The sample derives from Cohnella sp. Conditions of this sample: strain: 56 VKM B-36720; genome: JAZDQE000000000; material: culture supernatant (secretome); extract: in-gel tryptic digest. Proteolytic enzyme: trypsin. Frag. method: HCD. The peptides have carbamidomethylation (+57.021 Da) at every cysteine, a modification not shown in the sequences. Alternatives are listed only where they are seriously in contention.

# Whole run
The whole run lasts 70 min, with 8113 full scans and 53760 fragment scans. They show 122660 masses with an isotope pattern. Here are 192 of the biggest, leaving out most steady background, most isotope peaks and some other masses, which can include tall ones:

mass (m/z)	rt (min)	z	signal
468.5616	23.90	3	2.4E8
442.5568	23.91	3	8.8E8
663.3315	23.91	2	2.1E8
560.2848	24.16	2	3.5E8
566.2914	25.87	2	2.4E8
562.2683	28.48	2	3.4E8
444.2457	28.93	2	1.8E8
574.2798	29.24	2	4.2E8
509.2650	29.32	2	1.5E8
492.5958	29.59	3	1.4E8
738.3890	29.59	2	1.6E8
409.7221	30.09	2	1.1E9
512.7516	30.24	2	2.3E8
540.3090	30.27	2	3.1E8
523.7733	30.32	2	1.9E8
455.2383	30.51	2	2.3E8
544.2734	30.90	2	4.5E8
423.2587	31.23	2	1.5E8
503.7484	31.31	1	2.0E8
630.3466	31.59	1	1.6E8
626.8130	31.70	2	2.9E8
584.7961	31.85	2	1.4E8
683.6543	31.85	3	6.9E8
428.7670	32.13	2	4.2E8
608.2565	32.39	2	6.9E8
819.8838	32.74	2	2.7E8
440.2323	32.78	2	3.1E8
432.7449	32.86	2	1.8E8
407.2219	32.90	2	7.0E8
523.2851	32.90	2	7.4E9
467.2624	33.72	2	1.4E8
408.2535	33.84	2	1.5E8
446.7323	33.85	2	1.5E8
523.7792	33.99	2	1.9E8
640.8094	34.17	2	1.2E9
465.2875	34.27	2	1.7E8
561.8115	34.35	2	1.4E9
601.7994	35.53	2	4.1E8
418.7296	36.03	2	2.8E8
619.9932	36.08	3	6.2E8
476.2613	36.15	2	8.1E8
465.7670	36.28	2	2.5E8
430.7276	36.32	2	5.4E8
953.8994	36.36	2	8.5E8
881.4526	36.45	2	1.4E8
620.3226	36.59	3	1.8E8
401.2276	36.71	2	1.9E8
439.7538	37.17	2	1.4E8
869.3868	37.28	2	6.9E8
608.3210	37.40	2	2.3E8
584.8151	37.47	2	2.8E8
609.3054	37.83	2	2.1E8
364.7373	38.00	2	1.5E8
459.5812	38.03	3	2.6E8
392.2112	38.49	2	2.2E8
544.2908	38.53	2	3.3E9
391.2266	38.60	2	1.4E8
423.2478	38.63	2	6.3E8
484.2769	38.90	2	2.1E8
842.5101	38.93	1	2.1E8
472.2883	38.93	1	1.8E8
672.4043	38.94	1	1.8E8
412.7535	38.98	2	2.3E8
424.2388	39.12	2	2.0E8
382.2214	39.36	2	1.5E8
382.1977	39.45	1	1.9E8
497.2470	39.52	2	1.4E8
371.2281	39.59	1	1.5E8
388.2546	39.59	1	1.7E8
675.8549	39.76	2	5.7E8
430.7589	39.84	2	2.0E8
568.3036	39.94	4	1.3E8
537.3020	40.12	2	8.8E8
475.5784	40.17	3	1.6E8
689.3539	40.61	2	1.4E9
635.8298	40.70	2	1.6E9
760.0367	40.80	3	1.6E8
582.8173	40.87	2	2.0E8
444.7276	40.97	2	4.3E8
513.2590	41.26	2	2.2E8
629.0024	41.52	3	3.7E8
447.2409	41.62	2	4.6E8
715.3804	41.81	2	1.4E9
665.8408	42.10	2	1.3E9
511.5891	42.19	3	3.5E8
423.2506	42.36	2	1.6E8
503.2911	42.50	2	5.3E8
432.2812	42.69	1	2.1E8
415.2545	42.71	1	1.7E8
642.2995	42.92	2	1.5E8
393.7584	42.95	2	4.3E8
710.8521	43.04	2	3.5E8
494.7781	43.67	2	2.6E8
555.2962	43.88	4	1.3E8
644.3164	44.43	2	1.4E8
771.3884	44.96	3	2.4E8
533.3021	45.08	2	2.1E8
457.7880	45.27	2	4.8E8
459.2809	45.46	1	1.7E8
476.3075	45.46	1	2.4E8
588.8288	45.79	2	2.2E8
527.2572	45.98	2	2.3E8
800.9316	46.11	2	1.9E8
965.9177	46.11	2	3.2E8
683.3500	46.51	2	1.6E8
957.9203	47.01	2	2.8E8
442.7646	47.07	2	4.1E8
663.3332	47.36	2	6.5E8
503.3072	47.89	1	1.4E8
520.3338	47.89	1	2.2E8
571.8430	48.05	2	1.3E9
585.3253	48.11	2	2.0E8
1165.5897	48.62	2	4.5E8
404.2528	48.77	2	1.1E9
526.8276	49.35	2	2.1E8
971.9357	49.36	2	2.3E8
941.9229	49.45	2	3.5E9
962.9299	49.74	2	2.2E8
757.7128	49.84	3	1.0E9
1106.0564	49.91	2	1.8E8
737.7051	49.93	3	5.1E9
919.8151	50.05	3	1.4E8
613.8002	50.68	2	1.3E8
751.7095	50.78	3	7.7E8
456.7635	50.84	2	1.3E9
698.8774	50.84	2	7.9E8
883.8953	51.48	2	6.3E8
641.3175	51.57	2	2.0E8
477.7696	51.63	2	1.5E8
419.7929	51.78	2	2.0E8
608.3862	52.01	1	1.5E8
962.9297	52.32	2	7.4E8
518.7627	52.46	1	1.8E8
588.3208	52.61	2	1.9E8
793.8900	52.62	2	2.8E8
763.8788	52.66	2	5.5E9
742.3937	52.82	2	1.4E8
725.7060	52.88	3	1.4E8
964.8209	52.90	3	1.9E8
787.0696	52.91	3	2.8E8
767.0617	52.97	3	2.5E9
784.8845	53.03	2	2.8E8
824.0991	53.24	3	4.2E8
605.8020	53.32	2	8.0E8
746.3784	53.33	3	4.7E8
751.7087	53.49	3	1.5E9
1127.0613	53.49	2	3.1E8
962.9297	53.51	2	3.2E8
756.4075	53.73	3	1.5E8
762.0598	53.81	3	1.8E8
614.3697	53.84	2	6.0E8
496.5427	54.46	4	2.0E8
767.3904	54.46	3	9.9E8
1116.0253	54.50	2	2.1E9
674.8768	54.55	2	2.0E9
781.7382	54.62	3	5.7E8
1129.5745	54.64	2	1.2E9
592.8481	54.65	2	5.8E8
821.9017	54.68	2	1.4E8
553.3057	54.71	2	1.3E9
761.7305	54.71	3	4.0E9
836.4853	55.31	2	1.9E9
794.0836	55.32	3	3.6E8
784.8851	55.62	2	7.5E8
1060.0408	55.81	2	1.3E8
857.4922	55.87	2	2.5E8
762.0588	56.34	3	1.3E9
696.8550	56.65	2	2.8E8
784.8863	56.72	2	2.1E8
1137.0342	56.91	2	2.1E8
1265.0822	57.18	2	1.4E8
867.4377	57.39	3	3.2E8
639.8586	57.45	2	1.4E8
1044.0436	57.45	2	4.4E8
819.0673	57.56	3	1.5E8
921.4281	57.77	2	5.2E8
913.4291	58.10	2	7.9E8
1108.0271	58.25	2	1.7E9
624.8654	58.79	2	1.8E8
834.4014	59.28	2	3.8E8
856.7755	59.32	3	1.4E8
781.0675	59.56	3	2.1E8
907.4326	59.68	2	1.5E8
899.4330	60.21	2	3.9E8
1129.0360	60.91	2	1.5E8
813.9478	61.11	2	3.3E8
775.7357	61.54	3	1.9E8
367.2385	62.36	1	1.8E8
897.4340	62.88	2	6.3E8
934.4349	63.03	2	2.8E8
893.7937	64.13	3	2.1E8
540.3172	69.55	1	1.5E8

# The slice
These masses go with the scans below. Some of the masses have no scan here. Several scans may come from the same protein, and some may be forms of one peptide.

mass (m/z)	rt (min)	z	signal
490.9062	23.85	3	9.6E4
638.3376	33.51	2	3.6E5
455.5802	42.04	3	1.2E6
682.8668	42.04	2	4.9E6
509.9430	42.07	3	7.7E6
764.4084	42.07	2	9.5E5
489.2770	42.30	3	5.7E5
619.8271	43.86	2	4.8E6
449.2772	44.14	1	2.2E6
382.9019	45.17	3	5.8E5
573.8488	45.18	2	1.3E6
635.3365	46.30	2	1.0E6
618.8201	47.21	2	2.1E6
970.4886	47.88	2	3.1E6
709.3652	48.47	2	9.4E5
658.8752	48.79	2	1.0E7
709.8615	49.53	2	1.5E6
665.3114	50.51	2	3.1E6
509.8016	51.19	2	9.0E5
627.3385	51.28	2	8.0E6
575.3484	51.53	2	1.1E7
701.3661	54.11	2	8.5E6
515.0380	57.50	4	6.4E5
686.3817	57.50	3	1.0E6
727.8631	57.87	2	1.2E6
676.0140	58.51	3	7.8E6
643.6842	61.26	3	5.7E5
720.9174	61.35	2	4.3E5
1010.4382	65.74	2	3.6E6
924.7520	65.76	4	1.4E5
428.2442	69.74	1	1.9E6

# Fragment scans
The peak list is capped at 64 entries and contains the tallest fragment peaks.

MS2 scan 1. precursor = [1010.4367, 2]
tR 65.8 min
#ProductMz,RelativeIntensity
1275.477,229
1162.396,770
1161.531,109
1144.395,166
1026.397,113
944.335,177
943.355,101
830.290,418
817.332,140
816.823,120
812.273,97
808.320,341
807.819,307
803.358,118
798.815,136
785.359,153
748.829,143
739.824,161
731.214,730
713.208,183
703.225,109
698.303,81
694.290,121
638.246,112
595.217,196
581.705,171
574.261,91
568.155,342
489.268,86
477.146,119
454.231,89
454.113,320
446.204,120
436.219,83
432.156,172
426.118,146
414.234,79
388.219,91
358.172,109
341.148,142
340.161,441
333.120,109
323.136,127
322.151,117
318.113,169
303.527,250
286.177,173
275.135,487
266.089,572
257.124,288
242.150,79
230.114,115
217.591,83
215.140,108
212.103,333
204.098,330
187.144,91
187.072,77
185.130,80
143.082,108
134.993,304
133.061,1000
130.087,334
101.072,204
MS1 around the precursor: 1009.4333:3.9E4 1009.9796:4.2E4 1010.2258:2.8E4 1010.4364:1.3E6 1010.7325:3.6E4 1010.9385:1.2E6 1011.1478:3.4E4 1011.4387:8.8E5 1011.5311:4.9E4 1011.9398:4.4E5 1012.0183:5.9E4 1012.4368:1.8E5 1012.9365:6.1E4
Best hit: no peptide assigned

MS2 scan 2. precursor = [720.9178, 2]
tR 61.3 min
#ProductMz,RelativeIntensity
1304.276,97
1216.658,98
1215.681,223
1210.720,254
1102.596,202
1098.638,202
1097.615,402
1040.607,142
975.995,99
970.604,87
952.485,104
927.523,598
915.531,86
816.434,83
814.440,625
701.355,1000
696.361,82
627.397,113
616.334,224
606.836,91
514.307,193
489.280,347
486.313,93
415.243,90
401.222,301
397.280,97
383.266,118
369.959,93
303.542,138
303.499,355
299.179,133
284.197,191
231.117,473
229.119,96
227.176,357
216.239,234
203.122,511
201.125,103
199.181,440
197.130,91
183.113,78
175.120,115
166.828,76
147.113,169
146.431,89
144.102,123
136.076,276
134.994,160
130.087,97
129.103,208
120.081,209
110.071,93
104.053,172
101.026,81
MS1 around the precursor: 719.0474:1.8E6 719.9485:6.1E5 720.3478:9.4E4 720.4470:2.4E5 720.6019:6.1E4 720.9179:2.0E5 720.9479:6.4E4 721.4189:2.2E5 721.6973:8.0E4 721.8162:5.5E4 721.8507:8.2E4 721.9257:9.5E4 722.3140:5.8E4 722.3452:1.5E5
Best hit: MVLGLILPDGGSIR
Match confidence: near certain, 99%
Protein: ABC transporter ATP-binding protein (KB449_26205, A0ABT6TRB0, Cohnella hashimotonis)
Peaks accounted for: 104.053: imm(M), 175.120: y1, 183.113: int SI-18, 199.181: int LI-28, 201.125: int SI, 203.122: a2, 227.176: int LI, 231.117: b2, 284.197: int LGL, 383.266: int VLGL, 397.280: int LGLI, 401.222: b4, 486.313: a5, 489.280: y5, 514.307: b5, 627.397: b6, 701.355: y7, 814.440: y8, 927.523: y9, 1040.607: y10, 1097.615: y11, 1210.720: y12

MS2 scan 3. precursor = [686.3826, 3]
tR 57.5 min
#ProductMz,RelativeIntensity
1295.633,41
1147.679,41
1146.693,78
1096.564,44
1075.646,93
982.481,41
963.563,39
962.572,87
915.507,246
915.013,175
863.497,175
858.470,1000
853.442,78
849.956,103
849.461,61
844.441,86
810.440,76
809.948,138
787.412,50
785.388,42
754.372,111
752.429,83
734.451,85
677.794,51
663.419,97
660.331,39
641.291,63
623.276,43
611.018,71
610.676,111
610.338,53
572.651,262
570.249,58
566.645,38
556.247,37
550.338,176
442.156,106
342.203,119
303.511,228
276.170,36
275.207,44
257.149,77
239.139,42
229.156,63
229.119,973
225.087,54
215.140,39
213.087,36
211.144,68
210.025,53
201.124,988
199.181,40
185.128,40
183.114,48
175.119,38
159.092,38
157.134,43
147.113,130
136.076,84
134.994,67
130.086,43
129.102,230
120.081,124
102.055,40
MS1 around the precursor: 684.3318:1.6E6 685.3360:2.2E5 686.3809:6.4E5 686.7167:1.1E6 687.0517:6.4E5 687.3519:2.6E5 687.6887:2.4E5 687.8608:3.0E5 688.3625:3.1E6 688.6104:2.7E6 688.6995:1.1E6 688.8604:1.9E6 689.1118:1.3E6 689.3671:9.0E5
Best hit: DILPDNDKALVEAIGAFKK
Match confidence: near certain, 99%
Protein: ATP synthase subunit alpha (atpA, A0ABT6TVB1, Cohnella hashimotonis)
Peaks accounted for: 102.055: imm(E), 120.081: imm(F), 129.102: y1-18, 130.086: y1-17, 147.113: y1, 157.134: int AL-28, 185.128: int AL, 201.124: a2, 211.144: int LP, 213.087: int PD, 229.119: b2, 275.207: y2, 276.170: int FK, 342.203: b3, 442.156: int PDND, 550.338: y5, 570.249: int PDNDK, 572.651: y16^3, 641.291: int PDNDKA, 663.419: y6, 734.451: y7, 752.429: y14^2, 809.948: y15^2, 849.461: y16-18^2, 849.956: y16-17^2, 858.470: y16^2, 863.497: y8, 915.013: y17^2, 915.507: y17^2 M+1, 962.572: y9, 982.481: b9, 1075.646: y10, 1146.693: y11

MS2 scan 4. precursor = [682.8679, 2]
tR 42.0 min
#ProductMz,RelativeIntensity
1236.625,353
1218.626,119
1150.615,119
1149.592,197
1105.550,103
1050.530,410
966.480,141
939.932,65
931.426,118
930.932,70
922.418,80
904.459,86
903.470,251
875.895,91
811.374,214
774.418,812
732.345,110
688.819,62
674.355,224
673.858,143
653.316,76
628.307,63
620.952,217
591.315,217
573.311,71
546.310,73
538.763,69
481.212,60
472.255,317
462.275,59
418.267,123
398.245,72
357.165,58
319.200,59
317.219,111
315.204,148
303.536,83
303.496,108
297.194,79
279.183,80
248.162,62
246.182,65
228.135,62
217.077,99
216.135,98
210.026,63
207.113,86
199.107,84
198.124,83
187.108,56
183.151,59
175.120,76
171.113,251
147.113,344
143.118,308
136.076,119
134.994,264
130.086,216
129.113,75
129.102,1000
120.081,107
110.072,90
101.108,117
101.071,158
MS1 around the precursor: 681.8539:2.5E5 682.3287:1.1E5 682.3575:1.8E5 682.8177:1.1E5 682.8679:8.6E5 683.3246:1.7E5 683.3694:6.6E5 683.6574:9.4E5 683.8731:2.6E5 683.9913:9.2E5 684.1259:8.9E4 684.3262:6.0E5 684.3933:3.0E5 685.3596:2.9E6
Best hit: KSVFEPMQTGIK
Match confidence: near certain, 99%
Protein: ATP synthase subunit alpha (atpA, A0ABT6TVB1, Cohnella hashimotonis)
Peaks accounted for: 101.071: imm(Q), 101.108: a1, 120.081: imm(F), 129.102: y1-18, 130.086: y1-17, 143.118: int GI-28, 147.113: y1, 171.113: int GI, 187.108: int SV, 198.124: b2-18, 199.107: b2-17, 216.135: b2, 297.194: b3-18, 315.204: b3, 317.219: y3, 418.267: y4, 462.275: b4, 573.311: b5-18, 591.315: b5, 673.858: p-18^2, 674.355: p-17^2, 774.418: y7, 903.470: y8, 1050.530: y9, 1105.550: b10, 1149.592: y10, 1218.626: b11, 1236.625: y11

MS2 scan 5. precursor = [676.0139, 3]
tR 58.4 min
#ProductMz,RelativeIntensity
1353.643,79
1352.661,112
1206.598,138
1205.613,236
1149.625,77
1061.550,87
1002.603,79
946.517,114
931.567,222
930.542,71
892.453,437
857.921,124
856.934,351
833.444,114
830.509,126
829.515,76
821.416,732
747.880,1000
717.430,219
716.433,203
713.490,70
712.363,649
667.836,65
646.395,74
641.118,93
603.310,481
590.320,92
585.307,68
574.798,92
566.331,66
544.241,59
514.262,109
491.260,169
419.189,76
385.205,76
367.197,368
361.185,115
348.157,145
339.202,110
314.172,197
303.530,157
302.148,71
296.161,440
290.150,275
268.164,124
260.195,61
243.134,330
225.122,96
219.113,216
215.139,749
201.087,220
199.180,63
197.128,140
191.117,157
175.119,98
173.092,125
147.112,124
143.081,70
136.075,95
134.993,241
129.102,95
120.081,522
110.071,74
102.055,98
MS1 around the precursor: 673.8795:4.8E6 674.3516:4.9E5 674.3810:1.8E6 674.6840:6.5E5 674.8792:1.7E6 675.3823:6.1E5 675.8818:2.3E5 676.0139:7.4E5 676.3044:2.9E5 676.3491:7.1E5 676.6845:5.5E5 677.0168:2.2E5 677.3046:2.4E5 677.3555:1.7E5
Best hit: ELAAFAAFGSDLDKVTQSR
Match confidence: near certain, 99%
Protein: ATP synthase subunit alpha (atpA, A0ABT6TVB1, Cohnella hashimotonis)
Peaks accounted for: 102.055: a1, 120.081: imm(F), 143.081: int AA, 175.119: y1, 191.117: int AF-28, 215.139: a2, 219.113: int AF, 225.122: b2-18, 243.134: b2, 290.150: int AAF, 296.161: b3-18, 314.172: b3, 361.185: int AAFA, 367.197: b4-18, 385.205: b4, 491.260: y4, 514.262: b5-18, 574.798: y10^2, 585.307: b6-18, 590.320: y5, 603.310: b6, 667.836: y12-18^2, 712.363: y13^2, 747.880: y14^2, 821.416: b8, 833.444: y7, 856.934: y16^2, 892.453: y17^2, 946.517: y8, 1061.550: y9, 1205.613: y11, 1352.661: y12

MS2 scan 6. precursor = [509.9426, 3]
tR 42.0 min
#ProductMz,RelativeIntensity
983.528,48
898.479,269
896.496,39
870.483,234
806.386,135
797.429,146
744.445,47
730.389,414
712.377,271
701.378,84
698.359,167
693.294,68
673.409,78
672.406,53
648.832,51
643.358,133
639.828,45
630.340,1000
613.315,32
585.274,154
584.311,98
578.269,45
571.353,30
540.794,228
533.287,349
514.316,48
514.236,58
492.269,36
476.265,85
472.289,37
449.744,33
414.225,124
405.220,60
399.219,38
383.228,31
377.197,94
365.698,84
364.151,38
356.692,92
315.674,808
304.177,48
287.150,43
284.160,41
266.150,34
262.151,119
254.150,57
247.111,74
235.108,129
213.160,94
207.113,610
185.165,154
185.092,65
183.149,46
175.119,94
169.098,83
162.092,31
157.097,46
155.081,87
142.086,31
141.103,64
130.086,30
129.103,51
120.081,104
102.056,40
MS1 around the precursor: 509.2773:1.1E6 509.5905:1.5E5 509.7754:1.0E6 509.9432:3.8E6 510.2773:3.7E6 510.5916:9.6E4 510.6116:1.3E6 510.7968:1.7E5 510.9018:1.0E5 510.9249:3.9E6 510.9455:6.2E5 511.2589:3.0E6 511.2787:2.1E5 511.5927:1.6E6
Best hit: FRPIESPAPGVMAR
Match confidence: near certain, 99%
Protein: ATP synthase subunit alpha (atpA, A0ABT6TVB1, Cohnella hashimotonis)
Peaks accounted for: 102.056: imm(E), 120.081: imm(F), 129.103: int GV-28, 141.103: int PA-28, 155.081: int PG, 157.097: int GV, 169.098: int PA, 175.119: y1, 185.092: int SP, 254.150: int PGV, 266.150: int PAP, 287.150: b2-17, 304.177: b2, 315.674: y6^2, 356.692: b6-18^2, 365.698: b6^2, 377.197: y3, 405.220: b7-18^2, 414.225: b7^2, 449.744: b8^2, 476.265: y4, 514.316: b4, 533.287: y5, 613.315: y6-17, 630.340: y6, 643.358: b5, 701.378: y7, 712.377: b6-18, 730.389: b6, 870.483: a8, 898.479: b8

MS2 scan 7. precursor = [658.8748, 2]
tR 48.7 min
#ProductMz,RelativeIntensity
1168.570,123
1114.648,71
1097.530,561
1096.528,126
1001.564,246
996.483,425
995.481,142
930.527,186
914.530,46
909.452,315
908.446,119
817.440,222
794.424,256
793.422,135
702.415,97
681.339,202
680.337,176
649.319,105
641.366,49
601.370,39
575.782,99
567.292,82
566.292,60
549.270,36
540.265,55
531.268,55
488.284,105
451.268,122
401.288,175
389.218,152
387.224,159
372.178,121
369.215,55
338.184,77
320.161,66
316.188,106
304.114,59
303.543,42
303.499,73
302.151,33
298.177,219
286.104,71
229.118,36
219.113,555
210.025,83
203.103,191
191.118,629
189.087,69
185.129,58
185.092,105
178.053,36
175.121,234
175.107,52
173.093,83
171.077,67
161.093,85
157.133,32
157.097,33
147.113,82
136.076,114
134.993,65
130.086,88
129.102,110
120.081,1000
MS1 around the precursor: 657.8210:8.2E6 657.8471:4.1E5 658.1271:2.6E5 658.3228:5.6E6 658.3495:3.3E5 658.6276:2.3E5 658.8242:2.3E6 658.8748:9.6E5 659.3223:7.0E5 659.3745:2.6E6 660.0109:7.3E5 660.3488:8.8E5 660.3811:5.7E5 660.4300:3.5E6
Best hit: TTIAIDTIVNQK
Match confidence: near certain, 99%
Protein: ATP synthase subunit alpha (atpA, A0ABT6TVB1, Cohnella hashimotonis)
Peaks accounted for: 129.102: y1-18, 130.086: y1-17, 147.113: y1, 175.107: a2, 185.092: b2-18, 203.103: b2, 298.177: b3-18, 316.188: b3, 369.215: b4-18, 387.224: b4, 389.218: y3, 488.284: y4, 601.370: y5, 702.415: y6, 817.440: y7, 930.527: y8, 1001.564: y9, 1114.648: y10
Looks chimeric with: FATSDLNDLYR, 2+, precursor 657.82. Ions: 175.121: y1, 219.113: b2, 320.161: b3, 338.184: y2, 451.268: y3, 566.292: y4, 680.337: y5, 793.422: y6, 908.446: y7, 995.481: y8, 1096.528: y9

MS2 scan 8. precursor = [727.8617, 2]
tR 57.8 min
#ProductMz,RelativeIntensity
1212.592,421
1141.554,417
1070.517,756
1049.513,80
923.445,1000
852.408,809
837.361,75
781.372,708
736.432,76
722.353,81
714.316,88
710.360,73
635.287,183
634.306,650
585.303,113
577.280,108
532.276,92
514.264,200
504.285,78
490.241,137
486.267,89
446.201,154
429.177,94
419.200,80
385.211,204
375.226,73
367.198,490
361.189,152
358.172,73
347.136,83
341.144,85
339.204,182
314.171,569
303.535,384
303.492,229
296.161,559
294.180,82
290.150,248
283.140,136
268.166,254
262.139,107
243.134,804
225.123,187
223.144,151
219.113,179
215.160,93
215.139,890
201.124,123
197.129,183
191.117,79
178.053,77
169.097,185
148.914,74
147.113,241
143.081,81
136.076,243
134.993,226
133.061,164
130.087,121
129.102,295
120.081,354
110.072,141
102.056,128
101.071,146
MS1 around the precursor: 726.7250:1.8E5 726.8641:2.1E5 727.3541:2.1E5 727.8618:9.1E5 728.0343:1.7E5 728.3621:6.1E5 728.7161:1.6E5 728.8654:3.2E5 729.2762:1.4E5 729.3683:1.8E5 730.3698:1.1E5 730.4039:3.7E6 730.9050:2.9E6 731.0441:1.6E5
Compared with scan 5, this peptide measures about 571.31 Da lighter. The peaks in common include that scan's b2, b3 and b4. Shifted by that mass: scan 5's y7 to 262.139 (y2 here), y11 to 634.306 (y6 here).
Best hit: ELAAFAAFGSDLDK
Match confidence: near certain, 99%
Protein: ATP synthase subunit alpha (atpA, A0ABT6TVB1, Cohnella hashimotonis)
Peaks accounted for: 102.056: a1, 120.081: imm(F), 129.102: y1-18, 130.087: y1-17, 143.081: int AA, 147.113: y1, 191.117: int AF-28, 215.139: a2, 219.113: int AF, 225.123: b2-18, 243.134: b2, 262.139: y2, 290.150: int AAF, 296.161: b3-18, 314.171: b3, 361.189: int AAFA, 367.198: b4-18, 375.226: y3, 385.211: b4, 504.285: a5, 514.264: b5-18, 532.276: b5, 577.280: y5, 585.303: b6-18, 634.306: y6, 781.372: y7, 852.408: y8, 923.445: y9, 1070.517: y10, 1141.554: y11, 1212.592: y12

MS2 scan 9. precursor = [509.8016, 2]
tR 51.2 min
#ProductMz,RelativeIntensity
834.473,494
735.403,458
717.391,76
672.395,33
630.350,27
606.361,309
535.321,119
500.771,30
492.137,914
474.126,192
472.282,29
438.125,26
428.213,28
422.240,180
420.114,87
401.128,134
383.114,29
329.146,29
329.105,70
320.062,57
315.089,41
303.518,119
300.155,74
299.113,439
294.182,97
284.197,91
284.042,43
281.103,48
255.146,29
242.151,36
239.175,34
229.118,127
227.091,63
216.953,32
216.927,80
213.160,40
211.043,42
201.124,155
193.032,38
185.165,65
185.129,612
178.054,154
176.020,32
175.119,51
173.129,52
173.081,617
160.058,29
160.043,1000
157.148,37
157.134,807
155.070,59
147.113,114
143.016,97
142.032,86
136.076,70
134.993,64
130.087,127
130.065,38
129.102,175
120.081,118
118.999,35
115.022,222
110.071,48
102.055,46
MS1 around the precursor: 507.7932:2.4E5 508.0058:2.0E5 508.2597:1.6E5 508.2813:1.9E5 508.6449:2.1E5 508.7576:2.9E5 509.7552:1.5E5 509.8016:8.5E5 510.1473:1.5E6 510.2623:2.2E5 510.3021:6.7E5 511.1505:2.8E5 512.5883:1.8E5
Best hit: ALVEAIGAFK
Match confidence: near certain, 99%
Protein: ATP synthase subunit alpha (atpA, A0ABT6TVB1, Cohnella hashimotonis)
Peaks accounted for: 102.055: imm(E), 120.081: imm(F), 129.102: y1-18, 130.087: y1-17, 147.113: y1, 157.134: a2, 185.129: b2, 242.151: int AIG, 284.197: b3, 294.182: y2, 300.155: int VEA, 422.240: y4, 535.321: y5, 606.361: y6, 717.391: y7-18, 735.403: y7, 834.473: y8

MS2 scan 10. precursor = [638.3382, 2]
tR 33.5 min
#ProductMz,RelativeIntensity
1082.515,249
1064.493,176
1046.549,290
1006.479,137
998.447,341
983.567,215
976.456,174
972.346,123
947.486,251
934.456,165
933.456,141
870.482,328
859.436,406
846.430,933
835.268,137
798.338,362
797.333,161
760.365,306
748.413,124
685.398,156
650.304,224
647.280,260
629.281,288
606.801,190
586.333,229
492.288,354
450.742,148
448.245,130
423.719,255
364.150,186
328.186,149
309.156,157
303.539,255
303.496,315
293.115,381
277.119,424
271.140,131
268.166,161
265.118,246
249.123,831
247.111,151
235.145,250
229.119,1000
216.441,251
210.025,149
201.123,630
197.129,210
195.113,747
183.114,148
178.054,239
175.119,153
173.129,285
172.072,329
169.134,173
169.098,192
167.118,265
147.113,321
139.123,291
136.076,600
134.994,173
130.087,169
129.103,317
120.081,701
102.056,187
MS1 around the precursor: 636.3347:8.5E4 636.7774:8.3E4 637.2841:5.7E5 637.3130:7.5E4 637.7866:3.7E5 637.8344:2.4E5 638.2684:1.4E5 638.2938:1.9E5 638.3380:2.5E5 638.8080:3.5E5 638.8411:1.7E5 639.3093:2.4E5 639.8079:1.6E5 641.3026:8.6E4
Best hit: VEVTPVSSTAER with an M+1 precursor
Match confidence: likely, 70%
Protein: DEAD/DEAH box helicase (KB449_22100, A0ABT6TLQ1, Cohnella hashimotonis), if the peptide is right
Peaks accounted for: 102.056: imm(E), 175.119: y1, 201.123: a2, 229.119: b2, 328.186: b3, 423.719: y8^2, 650.304: y6, 846.430: y8, 947.486: y9, 1046.549: y10

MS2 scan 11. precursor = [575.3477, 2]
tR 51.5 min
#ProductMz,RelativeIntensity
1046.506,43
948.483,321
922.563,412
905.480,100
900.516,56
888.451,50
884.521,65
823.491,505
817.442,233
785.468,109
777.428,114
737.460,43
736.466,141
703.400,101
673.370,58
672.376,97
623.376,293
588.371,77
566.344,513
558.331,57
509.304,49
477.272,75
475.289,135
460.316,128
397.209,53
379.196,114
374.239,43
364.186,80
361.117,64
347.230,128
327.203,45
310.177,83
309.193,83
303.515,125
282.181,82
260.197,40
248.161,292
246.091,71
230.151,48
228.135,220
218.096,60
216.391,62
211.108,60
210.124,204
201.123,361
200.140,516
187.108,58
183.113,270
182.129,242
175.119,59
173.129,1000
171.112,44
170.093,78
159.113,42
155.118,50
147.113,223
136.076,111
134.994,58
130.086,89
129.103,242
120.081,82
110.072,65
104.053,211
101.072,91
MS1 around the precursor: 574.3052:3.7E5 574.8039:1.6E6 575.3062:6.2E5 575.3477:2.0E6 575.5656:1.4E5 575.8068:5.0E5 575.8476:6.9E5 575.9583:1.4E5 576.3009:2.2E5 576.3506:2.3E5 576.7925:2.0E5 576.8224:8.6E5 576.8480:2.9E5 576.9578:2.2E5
Best hit: QVVSLYLVTK
Match confidence: likely, 65%
Also possible: QVVSLYIVTK [long shot, 30%]
The sequence fits with Ile and with Leu.
Protein: ATP synthase subunit alpha (atpA, A0ABT6TVB1, Cohnella hashimotonis)
Peaks accounted for, taking the likeliest candidate: 101.072: a1, 129.103: y1-18, 130.086: y1-17, 136.076: imm(Y), 147.113: y1, 159.113: int VS-28, 187.108: int VS, 200.140: a2, 210.124: b2-18, 211.108: b2-17, 228.135: b2, 230.151: y2-18, 248.161: y2, 309.193: b3-18, 310.177: b3-17, 327.203: b3, 347.230: y3, 364.186: int SLY, 397.209: b4-17, 460.316: y4, 477.272: int SLYL, 509.304: b5-18, 566.344: p-18^2, 623.376: y5, 672.376: b6-18, 736.466: y6, 823.491: y7, 884.521: b8-18, 922.563: y8
Looks chimeric with: SIMNDITNLK, 2+, precursor 574.80. Ions: 201.123: b2, 260.197: y2, 374.239: y3, 475.289: y4, 588.371: y5, 703.400: y6, 817.442: y7, 948.483: y8

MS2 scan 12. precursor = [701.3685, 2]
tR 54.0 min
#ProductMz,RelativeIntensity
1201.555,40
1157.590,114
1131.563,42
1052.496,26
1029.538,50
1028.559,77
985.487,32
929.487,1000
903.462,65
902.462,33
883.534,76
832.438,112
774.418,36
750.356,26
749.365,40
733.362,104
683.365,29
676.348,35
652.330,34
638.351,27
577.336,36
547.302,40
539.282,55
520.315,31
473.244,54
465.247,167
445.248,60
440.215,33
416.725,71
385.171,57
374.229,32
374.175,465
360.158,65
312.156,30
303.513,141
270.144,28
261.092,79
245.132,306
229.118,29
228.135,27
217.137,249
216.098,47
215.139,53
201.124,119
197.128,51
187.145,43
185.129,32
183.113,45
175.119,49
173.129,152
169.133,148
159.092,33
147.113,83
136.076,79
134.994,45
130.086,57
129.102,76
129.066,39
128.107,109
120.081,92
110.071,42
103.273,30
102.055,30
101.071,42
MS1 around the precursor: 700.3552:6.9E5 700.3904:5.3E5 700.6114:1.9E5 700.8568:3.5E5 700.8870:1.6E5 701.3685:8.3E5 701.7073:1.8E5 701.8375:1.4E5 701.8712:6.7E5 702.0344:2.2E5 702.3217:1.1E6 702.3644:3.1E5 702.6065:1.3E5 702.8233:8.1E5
Best hit: IMEVPVGEAMLGR
Match confidence: near certain, 99%
Protein: ATP synthase subunit alpha (atpA, A0ABT6TVB1, Cohnella hashimotonis)
Peaks accounted for: 102.055: imm(E), 169.133: int VP-28, 175.119: y1, 197.128: int VP, 201.124: int EV-28, 217.137: a2, 229.118: int EV, 245.132: b2, 261.092: int ME, 360.158: int MEV, 374.175: b3, 416.725: y8^2, 445.248: a4, 465.247: y9^2, 473.244: b4, 547.302: y5, 676.348: y6, 733.362: y7, 832.438: y8, 929.487: y9, 1028.559: y10, 1157.590: y11

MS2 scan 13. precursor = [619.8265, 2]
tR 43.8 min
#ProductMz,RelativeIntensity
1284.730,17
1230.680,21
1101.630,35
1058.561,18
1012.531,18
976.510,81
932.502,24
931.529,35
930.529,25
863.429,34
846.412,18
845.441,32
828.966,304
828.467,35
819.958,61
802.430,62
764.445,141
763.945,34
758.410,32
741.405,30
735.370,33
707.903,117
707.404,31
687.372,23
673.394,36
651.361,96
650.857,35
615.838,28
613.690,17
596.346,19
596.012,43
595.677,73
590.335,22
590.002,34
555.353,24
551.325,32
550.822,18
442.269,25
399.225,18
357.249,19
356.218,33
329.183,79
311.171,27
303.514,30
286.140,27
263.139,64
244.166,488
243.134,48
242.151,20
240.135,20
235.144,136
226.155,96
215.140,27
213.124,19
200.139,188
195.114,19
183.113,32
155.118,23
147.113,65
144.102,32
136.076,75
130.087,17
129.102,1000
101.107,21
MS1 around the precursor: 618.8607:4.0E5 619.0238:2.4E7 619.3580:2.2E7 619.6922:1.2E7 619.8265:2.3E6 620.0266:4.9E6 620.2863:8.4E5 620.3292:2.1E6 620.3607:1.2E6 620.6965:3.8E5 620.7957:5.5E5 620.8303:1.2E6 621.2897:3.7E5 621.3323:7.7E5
Best hit: YVLQQDMITK
Match confidence: very likely, 90%
Protein: Carbohydrate ABC transporter substrate-binding protein (CUT1 family) (DFP98_101261, A0A3D9KTA2, Cohnella phaseoli)
Peaks accounted for: 101.107: imm(K), 129.102: y1-18, 130.087: y1-17, 136.076: imm(Y), 147.113: y1, 235.144: a2, 263.139: b2, 735.370: y6, 863.429: y7, 976.510: y8, 1058.561: y9-17

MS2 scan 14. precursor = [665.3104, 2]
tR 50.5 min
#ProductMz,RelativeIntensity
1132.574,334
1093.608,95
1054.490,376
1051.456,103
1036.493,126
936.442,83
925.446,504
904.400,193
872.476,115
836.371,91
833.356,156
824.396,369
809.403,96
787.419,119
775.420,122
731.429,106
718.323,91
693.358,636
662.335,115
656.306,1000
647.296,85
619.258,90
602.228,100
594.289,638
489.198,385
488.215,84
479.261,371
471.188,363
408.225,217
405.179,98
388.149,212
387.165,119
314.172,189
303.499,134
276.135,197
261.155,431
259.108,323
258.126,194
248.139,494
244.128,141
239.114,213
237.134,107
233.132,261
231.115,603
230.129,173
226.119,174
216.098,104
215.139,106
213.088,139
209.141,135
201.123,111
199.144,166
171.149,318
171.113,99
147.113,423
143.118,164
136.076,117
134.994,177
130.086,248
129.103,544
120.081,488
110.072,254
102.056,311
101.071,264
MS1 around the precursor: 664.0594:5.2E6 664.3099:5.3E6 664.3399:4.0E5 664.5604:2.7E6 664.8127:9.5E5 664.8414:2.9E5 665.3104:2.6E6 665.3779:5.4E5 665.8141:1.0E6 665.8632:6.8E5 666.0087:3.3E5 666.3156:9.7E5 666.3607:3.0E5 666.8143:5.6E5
Best hit: QFETMVDAFNK
Match confidence: near certain, 99%
Protein: Carbohydrate ABC transporter substrate-binding protein (CUT1 family) (DFP98_101261, A0A3D9KTA2, Cohnella phaseoli)
Peaks accounted for: 101.071: a1, 102.056: imm(E), 120.081: imm(F), 129.103: y1-18, 130.086: y1-17, 147.113: y1, 231.115: int MV, 244.128: y2-17, 248.139: a2, 258.126: b2-18, 259.108: b2-17, 261.155: y2, 276.135: b2, 387.165: b3-18, 388.149: b3-17, 405.179: b3, 408.225: y3, 479.261: y4, 488.215: b4-18, 489.198: b4-17, 594.289: y5, 619.258: b5-18, 656.306: p-18^2, 693.358: y6, 718.323: b6-18, 824.396: y7, 833.356: b7-18, 925.446: y8, 1051.456: b9-18, 1054.490: y9

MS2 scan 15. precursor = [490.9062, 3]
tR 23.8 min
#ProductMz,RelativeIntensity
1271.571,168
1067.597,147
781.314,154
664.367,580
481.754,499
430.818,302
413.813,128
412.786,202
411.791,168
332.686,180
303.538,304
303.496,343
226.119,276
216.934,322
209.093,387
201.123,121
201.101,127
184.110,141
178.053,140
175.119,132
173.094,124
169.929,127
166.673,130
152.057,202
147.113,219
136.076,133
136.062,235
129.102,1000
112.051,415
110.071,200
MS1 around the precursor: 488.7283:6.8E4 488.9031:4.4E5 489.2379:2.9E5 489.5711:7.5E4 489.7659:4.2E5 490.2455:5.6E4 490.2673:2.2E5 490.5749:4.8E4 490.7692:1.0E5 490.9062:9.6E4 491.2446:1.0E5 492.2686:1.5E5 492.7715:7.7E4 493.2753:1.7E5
Best hit: unassigned

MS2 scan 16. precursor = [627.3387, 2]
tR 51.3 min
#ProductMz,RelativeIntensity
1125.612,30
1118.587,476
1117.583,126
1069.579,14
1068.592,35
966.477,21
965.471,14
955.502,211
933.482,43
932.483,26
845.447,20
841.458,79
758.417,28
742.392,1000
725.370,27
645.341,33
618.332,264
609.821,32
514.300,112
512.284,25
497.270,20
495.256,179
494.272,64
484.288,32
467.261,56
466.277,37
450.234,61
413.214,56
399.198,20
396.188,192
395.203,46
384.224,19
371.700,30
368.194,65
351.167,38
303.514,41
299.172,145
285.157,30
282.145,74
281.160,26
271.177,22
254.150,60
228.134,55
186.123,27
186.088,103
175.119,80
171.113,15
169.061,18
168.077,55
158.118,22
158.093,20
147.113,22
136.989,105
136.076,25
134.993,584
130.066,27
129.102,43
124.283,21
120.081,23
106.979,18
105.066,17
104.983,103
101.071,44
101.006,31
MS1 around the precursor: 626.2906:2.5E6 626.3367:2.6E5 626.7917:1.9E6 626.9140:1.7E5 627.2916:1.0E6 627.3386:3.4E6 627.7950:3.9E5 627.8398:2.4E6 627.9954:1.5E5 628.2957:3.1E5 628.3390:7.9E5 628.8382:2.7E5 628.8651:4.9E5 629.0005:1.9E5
Best hit: QGINVPMPLER
Match confidence: near certain, 99%
Protein: ATP synthase subunit alpha (atpA, A0ABT6TVB1, Cohnella hashimotonis)
Peaks accounted for: 101.071: a1, 158.093: a2, 168.077: b2-18, 169.061: b2-17, 171.113: int GI, 175.119: y1, 186.088: b2, 228.134: int IN, 271.177: a3, 281.160: b3-18, 282.145: b3-17, 285.157: int GIN, 299.172: b3, 371.700: y6^2, 384.224: int GINV, 395.203: b4-18, 396.188: b4-17, 413.214: b4, 484.288: a5, 494.272: b5-18, 495.256: b5-17, 497.270: y4-17, 512.284: b5, 514.300: y4, 618.332: p-18^2, 645.341: y5, 725.370: y6-17, 742.392: y6, 841.458: y7, 933.482: b9-17, 955.502: y8, 1068.592: y9, 1125.612: y10

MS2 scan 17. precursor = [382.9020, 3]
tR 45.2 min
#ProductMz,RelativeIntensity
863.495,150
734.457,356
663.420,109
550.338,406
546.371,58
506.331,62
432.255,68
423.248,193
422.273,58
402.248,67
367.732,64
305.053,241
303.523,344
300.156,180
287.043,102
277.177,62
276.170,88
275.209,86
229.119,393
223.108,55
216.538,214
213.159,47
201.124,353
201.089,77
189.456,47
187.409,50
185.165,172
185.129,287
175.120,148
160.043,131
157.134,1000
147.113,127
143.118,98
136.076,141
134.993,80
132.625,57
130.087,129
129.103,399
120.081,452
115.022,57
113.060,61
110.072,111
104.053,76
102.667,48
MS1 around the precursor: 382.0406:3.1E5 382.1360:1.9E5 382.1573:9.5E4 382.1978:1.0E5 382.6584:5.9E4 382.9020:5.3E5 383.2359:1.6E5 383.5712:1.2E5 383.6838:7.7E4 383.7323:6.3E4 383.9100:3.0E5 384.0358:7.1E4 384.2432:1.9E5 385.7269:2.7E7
Against scan 9, this peptide measures about 128.10 Da heavier. The peaks in common include scan 9's b2 and y1. Moved by the same mass: scan 9's y2 to 422.273 (y3 here), y4 to 550.338 (y5 here), y5 to 663.420 (y6 here), y6 to 734.457 (y7 here), y7 to 863.495 (y8 here).
Best hit: ALVEAIGAFKK
Match confidence: near certain, 99%
Protein: ATP synthase subunit alpha (atpA, A0ABT6TVB1, Cohnella hashimotonis)
Peaks accounted for: 120.081: imm(F), 129.103: y1-18, 130.087: y1-17, 147.113: y1, 157.134: a2, 185.129: b2, 185.165: int LV-28, 201.089: int EA, 201.124: int VE-28, 213.159: int LV, 229.119: int VE, 275.209: y2, 276.170: int FK, 300.156: int VEA, 367.732: y7^2, 422.273: y3, 423.248: y8-18^2, 432.255: y8^2, 550.338: y5, 663.420: y6, 734.457: y7, 863.495: y8

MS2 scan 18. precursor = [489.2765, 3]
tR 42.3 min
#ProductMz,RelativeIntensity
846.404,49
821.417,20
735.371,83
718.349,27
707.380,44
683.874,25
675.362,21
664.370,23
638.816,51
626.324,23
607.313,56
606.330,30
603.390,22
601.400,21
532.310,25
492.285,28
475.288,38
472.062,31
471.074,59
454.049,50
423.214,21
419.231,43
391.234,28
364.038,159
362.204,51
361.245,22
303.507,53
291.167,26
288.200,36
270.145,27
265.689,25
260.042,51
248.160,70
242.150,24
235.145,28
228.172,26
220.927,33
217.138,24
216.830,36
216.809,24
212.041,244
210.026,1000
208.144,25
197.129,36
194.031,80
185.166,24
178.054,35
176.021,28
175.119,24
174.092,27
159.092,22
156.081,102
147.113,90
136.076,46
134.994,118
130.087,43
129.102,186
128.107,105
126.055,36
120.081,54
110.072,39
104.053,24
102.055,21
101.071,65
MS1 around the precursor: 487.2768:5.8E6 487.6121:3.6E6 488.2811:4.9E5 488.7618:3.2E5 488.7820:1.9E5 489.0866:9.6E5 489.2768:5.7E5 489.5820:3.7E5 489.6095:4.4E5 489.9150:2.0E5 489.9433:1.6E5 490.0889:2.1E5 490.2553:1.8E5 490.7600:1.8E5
Best hit: VKYVLQQDMITK
Match confidence: near certain, 99%
Protein: Carbohydrate ABC transporter substrate-binding protein (CUT1 family) (DFP98_101261, A0A3D9KTA2, Cohnella phaseoli)
Peaks accounted for: 101.071: imm(Q), 104.053: imm(M), 129.102: y1-18, 130.087: y1-17, 136.076: imm(Y), 147.113: y1, 228.172: b2, 248.160: y2, 361.245: y3, 391.234: b3, 423.214: y7-18^2, 492.285: y4, 603.390: b5, 607.313: y5, 675.362: y11-17^2, 683.874: y11^2, 718.349: y6-17, 735.371: y6, 846.404: y7-17

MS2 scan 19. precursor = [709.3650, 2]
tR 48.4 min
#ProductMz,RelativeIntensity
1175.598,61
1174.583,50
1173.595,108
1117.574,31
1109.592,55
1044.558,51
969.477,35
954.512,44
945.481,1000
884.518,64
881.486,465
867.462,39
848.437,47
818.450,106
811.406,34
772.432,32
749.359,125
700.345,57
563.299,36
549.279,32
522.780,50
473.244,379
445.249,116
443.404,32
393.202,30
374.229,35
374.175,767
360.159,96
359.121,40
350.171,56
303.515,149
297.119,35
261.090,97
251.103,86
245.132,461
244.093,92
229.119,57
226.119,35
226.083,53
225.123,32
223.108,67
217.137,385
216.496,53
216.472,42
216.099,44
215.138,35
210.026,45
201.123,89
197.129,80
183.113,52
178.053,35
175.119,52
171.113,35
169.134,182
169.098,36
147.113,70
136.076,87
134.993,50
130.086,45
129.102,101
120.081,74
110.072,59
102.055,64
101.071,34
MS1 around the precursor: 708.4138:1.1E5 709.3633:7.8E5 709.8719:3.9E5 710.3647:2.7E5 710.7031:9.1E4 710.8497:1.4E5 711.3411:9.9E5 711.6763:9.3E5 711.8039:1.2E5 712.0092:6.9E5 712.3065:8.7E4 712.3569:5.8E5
Relative to scan 12, the neutral mass is about 15.99 Da heavier. Recurring here: that scan's b2, b3, b4 and y1. Shifted by that mass: scan 12's y5 to 563.299, y7 to 749.359, y8 to 848.437, y9 to 945.481, y10 to 1044.558.
Best hit: IMEVPVGEAM[Oxidation]LGR
Match confidence: near certain, 99%
Protein: ATP synthase subunit alpha (atpA, A0ABT6TVB1, Cohnella hashimotonis)
Peaks accounted for: 102.055: imm(E), 169.134: int VP-28, 171.113: int LG, 175.119: y1, 197.129: int VP, 201.123: int EV-28, 217.137: a2, 229.119: int EV, 245.132: b2, 261.090: int ME, 360.159: int MEV, 374.175: b3, 445.249: a4, 473.244: b4, 522.780: y10^2, 563.299: y5, 749.359: y7, 848.437: y8, 881.486: y9-64, 945.481: y9, 1044.558: y10, 1109.592: y11-64, 1173.595: y11

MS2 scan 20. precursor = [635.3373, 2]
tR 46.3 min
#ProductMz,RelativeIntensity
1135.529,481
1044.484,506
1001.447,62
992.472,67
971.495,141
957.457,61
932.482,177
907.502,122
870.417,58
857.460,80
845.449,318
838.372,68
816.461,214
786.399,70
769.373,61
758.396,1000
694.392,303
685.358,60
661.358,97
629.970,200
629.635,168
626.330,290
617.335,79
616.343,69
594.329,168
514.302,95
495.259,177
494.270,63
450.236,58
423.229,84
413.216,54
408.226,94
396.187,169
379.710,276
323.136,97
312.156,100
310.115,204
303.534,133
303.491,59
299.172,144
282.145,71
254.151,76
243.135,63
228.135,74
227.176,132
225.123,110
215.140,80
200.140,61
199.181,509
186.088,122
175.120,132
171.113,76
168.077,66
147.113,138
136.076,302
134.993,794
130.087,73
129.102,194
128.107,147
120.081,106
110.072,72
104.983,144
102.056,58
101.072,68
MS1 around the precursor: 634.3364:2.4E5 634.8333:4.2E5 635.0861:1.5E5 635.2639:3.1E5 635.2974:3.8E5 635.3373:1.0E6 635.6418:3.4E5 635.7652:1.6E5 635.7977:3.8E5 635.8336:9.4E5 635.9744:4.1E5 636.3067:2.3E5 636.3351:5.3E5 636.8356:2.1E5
Compared with scan 16, the neutral mass is about 16.00 Da heavier. The peaks in common include scan 16's b2, b3, b4, y1 and y4. Moved by the same mass: scan 16's y6 to 758.396, y7 to 857.460, y8 to 971.495.
Best hit: QGINVPM[Oxidation]PLER
Match confidence: near certain, 99%
Protein: ATP synthase subunit alpha (atpA, A0ABT6TVB1, Cohnella hashimotonis)
Peaks accounted for: 101.072: a1, 102.056: imm(E), 168.077: b2-18, 175.120: y1, 186.088: b2, 282.145: b3-17, 299.172: b3, 396.187: b4-17, 413.216: b4, 494.270: b5-18, 495.259: b5-17, 514.302: y4, 626.330: p-18^2, 694.392: y6-64, 758.396: y6, 857.460: y7, 907.502: y8-64, 971.495: y8

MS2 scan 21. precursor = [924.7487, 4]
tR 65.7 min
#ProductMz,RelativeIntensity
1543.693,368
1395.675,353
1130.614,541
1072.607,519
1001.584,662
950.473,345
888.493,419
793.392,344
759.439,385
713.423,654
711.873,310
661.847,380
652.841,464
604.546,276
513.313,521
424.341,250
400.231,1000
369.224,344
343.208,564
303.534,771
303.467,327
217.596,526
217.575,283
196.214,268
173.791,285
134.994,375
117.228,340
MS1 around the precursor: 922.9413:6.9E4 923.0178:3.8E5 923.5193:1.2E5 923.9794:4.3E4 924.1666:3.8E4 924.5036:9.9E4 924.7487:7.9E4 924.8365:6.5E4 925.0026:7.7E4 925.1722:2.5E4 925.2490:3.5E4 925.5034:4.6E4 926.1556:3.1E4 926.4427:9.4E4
Best hit: none found

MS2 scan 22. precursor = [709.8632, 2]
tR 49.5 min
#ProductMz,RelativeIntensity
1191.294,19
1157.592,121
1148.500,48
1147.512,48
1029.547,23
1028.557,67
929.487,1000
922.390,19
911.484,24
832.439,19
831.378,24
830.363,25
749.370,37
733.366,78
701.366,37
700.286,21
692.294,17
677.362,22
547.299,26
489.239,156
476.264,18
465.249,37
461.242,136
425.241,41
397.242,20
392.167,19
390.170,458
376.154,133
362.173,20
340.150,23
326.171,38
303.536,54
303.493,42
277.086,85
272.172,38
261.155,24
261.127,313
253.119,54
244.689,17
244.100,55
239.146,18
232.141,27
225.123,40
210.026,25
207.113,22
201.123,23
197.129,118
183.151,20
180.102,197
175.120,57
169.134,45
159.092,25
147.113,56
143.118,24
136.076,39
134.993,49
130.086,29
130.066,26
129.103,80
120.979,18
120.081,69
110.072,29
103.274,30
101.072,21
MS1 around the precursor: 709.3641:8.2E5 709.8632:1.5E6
Best hit: IM[Oxidation]EVPVGEAMLGR with an M+1 precursor
Match confidence: near certain, 99%
Protein: ATP synthase subunit alpha (atpA, A0ABT6TVB1, Cohnella hashimotonis)
Peaks accounted for: 175.120: y1, 197.129: b2-64, 232.141: y2, 261.127: b2, 277.086: int M[Oxidation]E, 326.171: b3-64, 362.173: a3, 376.154: int M[Oxidation]EV, 390.170: b3, 425.241: b4-64, 461.242: a4, 465.249: y9^2, 476.264: y4, 489.239: b4, 547.299: y5, 677.362: p-64^2, 733.366: y7, 832.439: y8, 911.484: y9-18, 929.487: y9, 1028.557: y10, 1157.592: y11

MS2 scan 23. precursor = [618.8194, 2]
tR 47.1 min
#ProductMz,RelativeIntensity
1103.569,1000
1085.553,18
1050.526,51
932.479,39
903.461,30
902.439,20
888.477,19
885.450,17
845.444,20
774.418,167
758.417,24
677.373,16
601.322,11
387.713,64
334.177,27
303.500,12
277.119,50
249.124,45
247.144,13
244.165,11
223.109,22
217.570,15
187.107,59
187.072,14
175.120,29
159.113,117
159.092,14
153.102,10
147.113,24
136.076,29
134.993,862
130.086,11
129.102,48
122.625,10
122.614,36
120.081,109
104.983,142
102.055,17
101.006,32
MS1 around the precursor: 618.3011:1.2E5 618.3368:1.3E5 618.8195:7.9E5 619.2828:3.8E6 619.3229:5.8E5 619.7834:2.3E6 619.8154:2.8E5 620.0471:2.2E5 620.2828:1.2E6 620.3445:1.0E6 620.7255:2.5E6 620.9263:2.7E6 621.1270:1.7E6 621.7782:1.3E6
Relative to scan 4, the neutral mass is about 128.10 Da lighter. Shared peaks include scan 4's y1, y7, y8 and y9. Moved by the same mass: scan 4's b3 to 187.107 (b2 here), b4 to 334.177 (b3 here).
Best hit: SVFEPMQTGIK
Match confidence: near certain, 99%
Protein: ATP synthase subunit alpha (atpA, A0ABT6TVB1, Cohnella hashimotonis)
Peaks accounted for: 102.055: imm(E), 120.081: imm(F), 129.102: y1-18, 130.086: y1-17, 147.113: y1, 159.113: a2, 187.107: b2, 334.177: b3, 387.713: y7^2, 774.418: y7, 885.450: y8-18, 903.461: y8, 1050.526: y9

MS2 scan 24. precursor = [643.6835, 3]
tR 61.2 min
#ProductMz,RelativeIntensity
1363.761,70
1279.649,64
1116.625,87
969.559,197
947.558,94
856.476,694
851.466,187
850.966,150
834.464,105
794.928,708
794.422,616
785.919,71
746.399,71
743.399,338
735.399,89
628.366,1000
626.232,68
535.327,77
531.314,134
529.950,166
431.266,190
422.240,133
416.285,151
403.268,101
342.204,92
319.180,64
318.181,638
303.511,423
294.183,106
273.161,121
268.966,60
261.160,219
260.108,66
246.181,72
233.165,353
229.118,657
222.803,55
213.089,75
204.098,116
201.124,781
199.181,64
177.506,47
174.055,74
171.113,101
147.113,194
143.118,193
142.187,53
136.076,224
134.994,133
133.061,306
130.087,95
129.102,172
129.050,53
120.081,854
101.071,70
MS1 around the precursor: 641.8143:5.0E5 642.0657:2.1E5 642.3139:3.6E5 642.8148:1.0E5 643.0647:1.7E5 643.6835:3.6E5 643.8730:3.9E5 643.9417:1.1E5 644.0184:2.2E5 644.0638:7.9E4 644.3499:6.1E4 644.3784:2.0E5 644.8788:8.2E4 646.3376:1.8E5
Compared with scan 3, the neutral mass is about 128.10 Da lighter. Shared peaks include that scan's b2, b3 and y1. Shifted by that mass: that scan's y5 to 422.240 (y4 here), y6 to 535.327 (y5 here), y8 to 735.399 (y7 here), y9 to 834.464 (y8 here), y10 to 947.558 (y9 here).
Best hit: DILPDNDKALVEAIGAFK
Match confidence: near certain, 99%
Protein: ATP synthase subunit alpha (atpA, A0ABT6TVB1, Cohnella hashimotonis)
Peaks accounted for: 120.081: imm(F), 129.102: y1-18, 130.087: y1-17, 147.113: y1, 201.124: a2, 229.118: b2, 294.183: y2, 342.204: b3, 422.240: y4, 529.950: y15^3, 535.327: y5, 735.399: y7, 785.919: y15-17^2, 794.422: y15^2, 794.928: y15^2 M+1, 834.464: y8, 850.966: y16^2, 851.466: y16^2 M+1, 947.558: y9
Looks chimeric with: GLFIIDPDGVLK, 2+, precursor 643.87. Ions: 171.113: b2, 318.181: b3, 416.285: y4, 431.266: b4, 531.314: y5, 628.366: y6, 743.399: y7, 856.476: y8, 969.559: y9, 1116.625: y10

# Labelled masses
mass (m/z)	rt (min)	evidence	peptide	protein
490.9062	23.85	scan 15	unlabelled	-
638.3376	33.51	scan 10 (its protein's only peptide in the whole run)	VEVTPVSSTAER with an M+1 precursor (uncertain)	DEAD/DEAH box helicase (A0ABT6TLQ1), if the peptide is right (rests on one peptide)
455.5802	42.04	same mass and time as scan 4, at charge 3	KSVFEPMQTGIK	atpA
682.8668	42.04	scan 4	KSVFEPMQTGIK	atpA
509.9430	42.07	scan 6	FRPIESPAPGVMAR	atpA
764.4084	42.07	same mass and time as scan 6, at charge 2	FRPIESPAPGVMAR	atpA
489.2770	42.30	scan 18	VKYVLQQDMITK	Carbohydrate ABC transporter substrate-binding protein (CUT1 family) (A0A3D9KTA2)
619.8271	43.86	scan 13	YVLQQDMITK	Carbohydrate ABC transporter substrate-binding protein (CUT1 family) (A0A3D9KTA2)
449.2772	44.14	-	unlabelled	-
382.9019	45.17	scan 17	ALVEAIGAFKK	atpA
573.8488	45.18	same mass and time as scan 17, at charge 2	ALVEAIGAFKK	atpA
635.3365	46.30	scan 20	QGINVPM[Oxidation]PLER	atpA
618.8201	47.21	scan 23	SVFEPMQTGIK	atpA
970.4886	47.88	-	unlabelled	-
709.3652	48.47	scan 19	IMEVPVGEAM[Oxidation]LGR	atpA
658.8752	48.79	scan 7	TTIAIDTIVNQK	atpA
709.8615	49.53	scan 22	IM[Oxidation]EVPVGEAMLGR with an M+1 precursor	atpA
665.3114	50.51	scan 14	QFETMVDAFNK	Carbohydrate ABC transporter substrate-binding protein (CUT1 family) (A0A3D9KTA2)
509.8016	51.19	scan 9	ALVEAIGAFK	atpA
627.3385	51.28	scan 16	QGINVPMPLER	atpA
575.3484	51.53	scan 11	QVVSLYLVTK (I or L uncertain)	atpA
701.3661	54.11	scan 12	IMEVPVGEAMLGR	atpA
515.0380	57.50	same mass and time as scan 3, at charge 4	DILPDNDKALVEAIGAFKK	atpA
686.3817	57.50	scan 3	DILPDNDKALVEAIGAFKK	atpA
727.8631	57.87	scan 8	ELAAFAAFGSDLDK	atpA
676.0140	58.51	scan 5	ELAAFAAFGSDLDKVTQSR	atpA
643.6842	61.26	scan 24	DILPDNDKALVEAIGAFK	atpA
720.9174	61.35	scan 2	MVLGLILPDGGSIR	ABC transporter ATP-binding protein (A0ABT6TRB0)
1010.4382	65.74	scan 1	unlabelled	-
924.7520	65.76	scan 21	unlabelled	-
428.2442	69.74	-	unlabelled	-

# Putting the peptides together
- Scans 3, 4, 5, 6, 7, 8, 9, 11, 12, 16, 17, 19, 20, 22, 23 and 24: 13 peptides of ATP synthase subunit alpha (atpA, A0ABT6TVB1, Cohnella hashimotonis). These scans cover residues 94-106, 126-151, 176-187, 391-409, 422-442 and 480-498 of its 504 residues.
- Scans 13, 14 and 18: 3 peptides of Carbohydrate ABC transporter substrate-binding protein (CUT1 family) (DFP98_101261, A0A3D9KTA2, Cohnella phaseoli). These scans cover residues 66-76 and 83-94 of its 440 residues.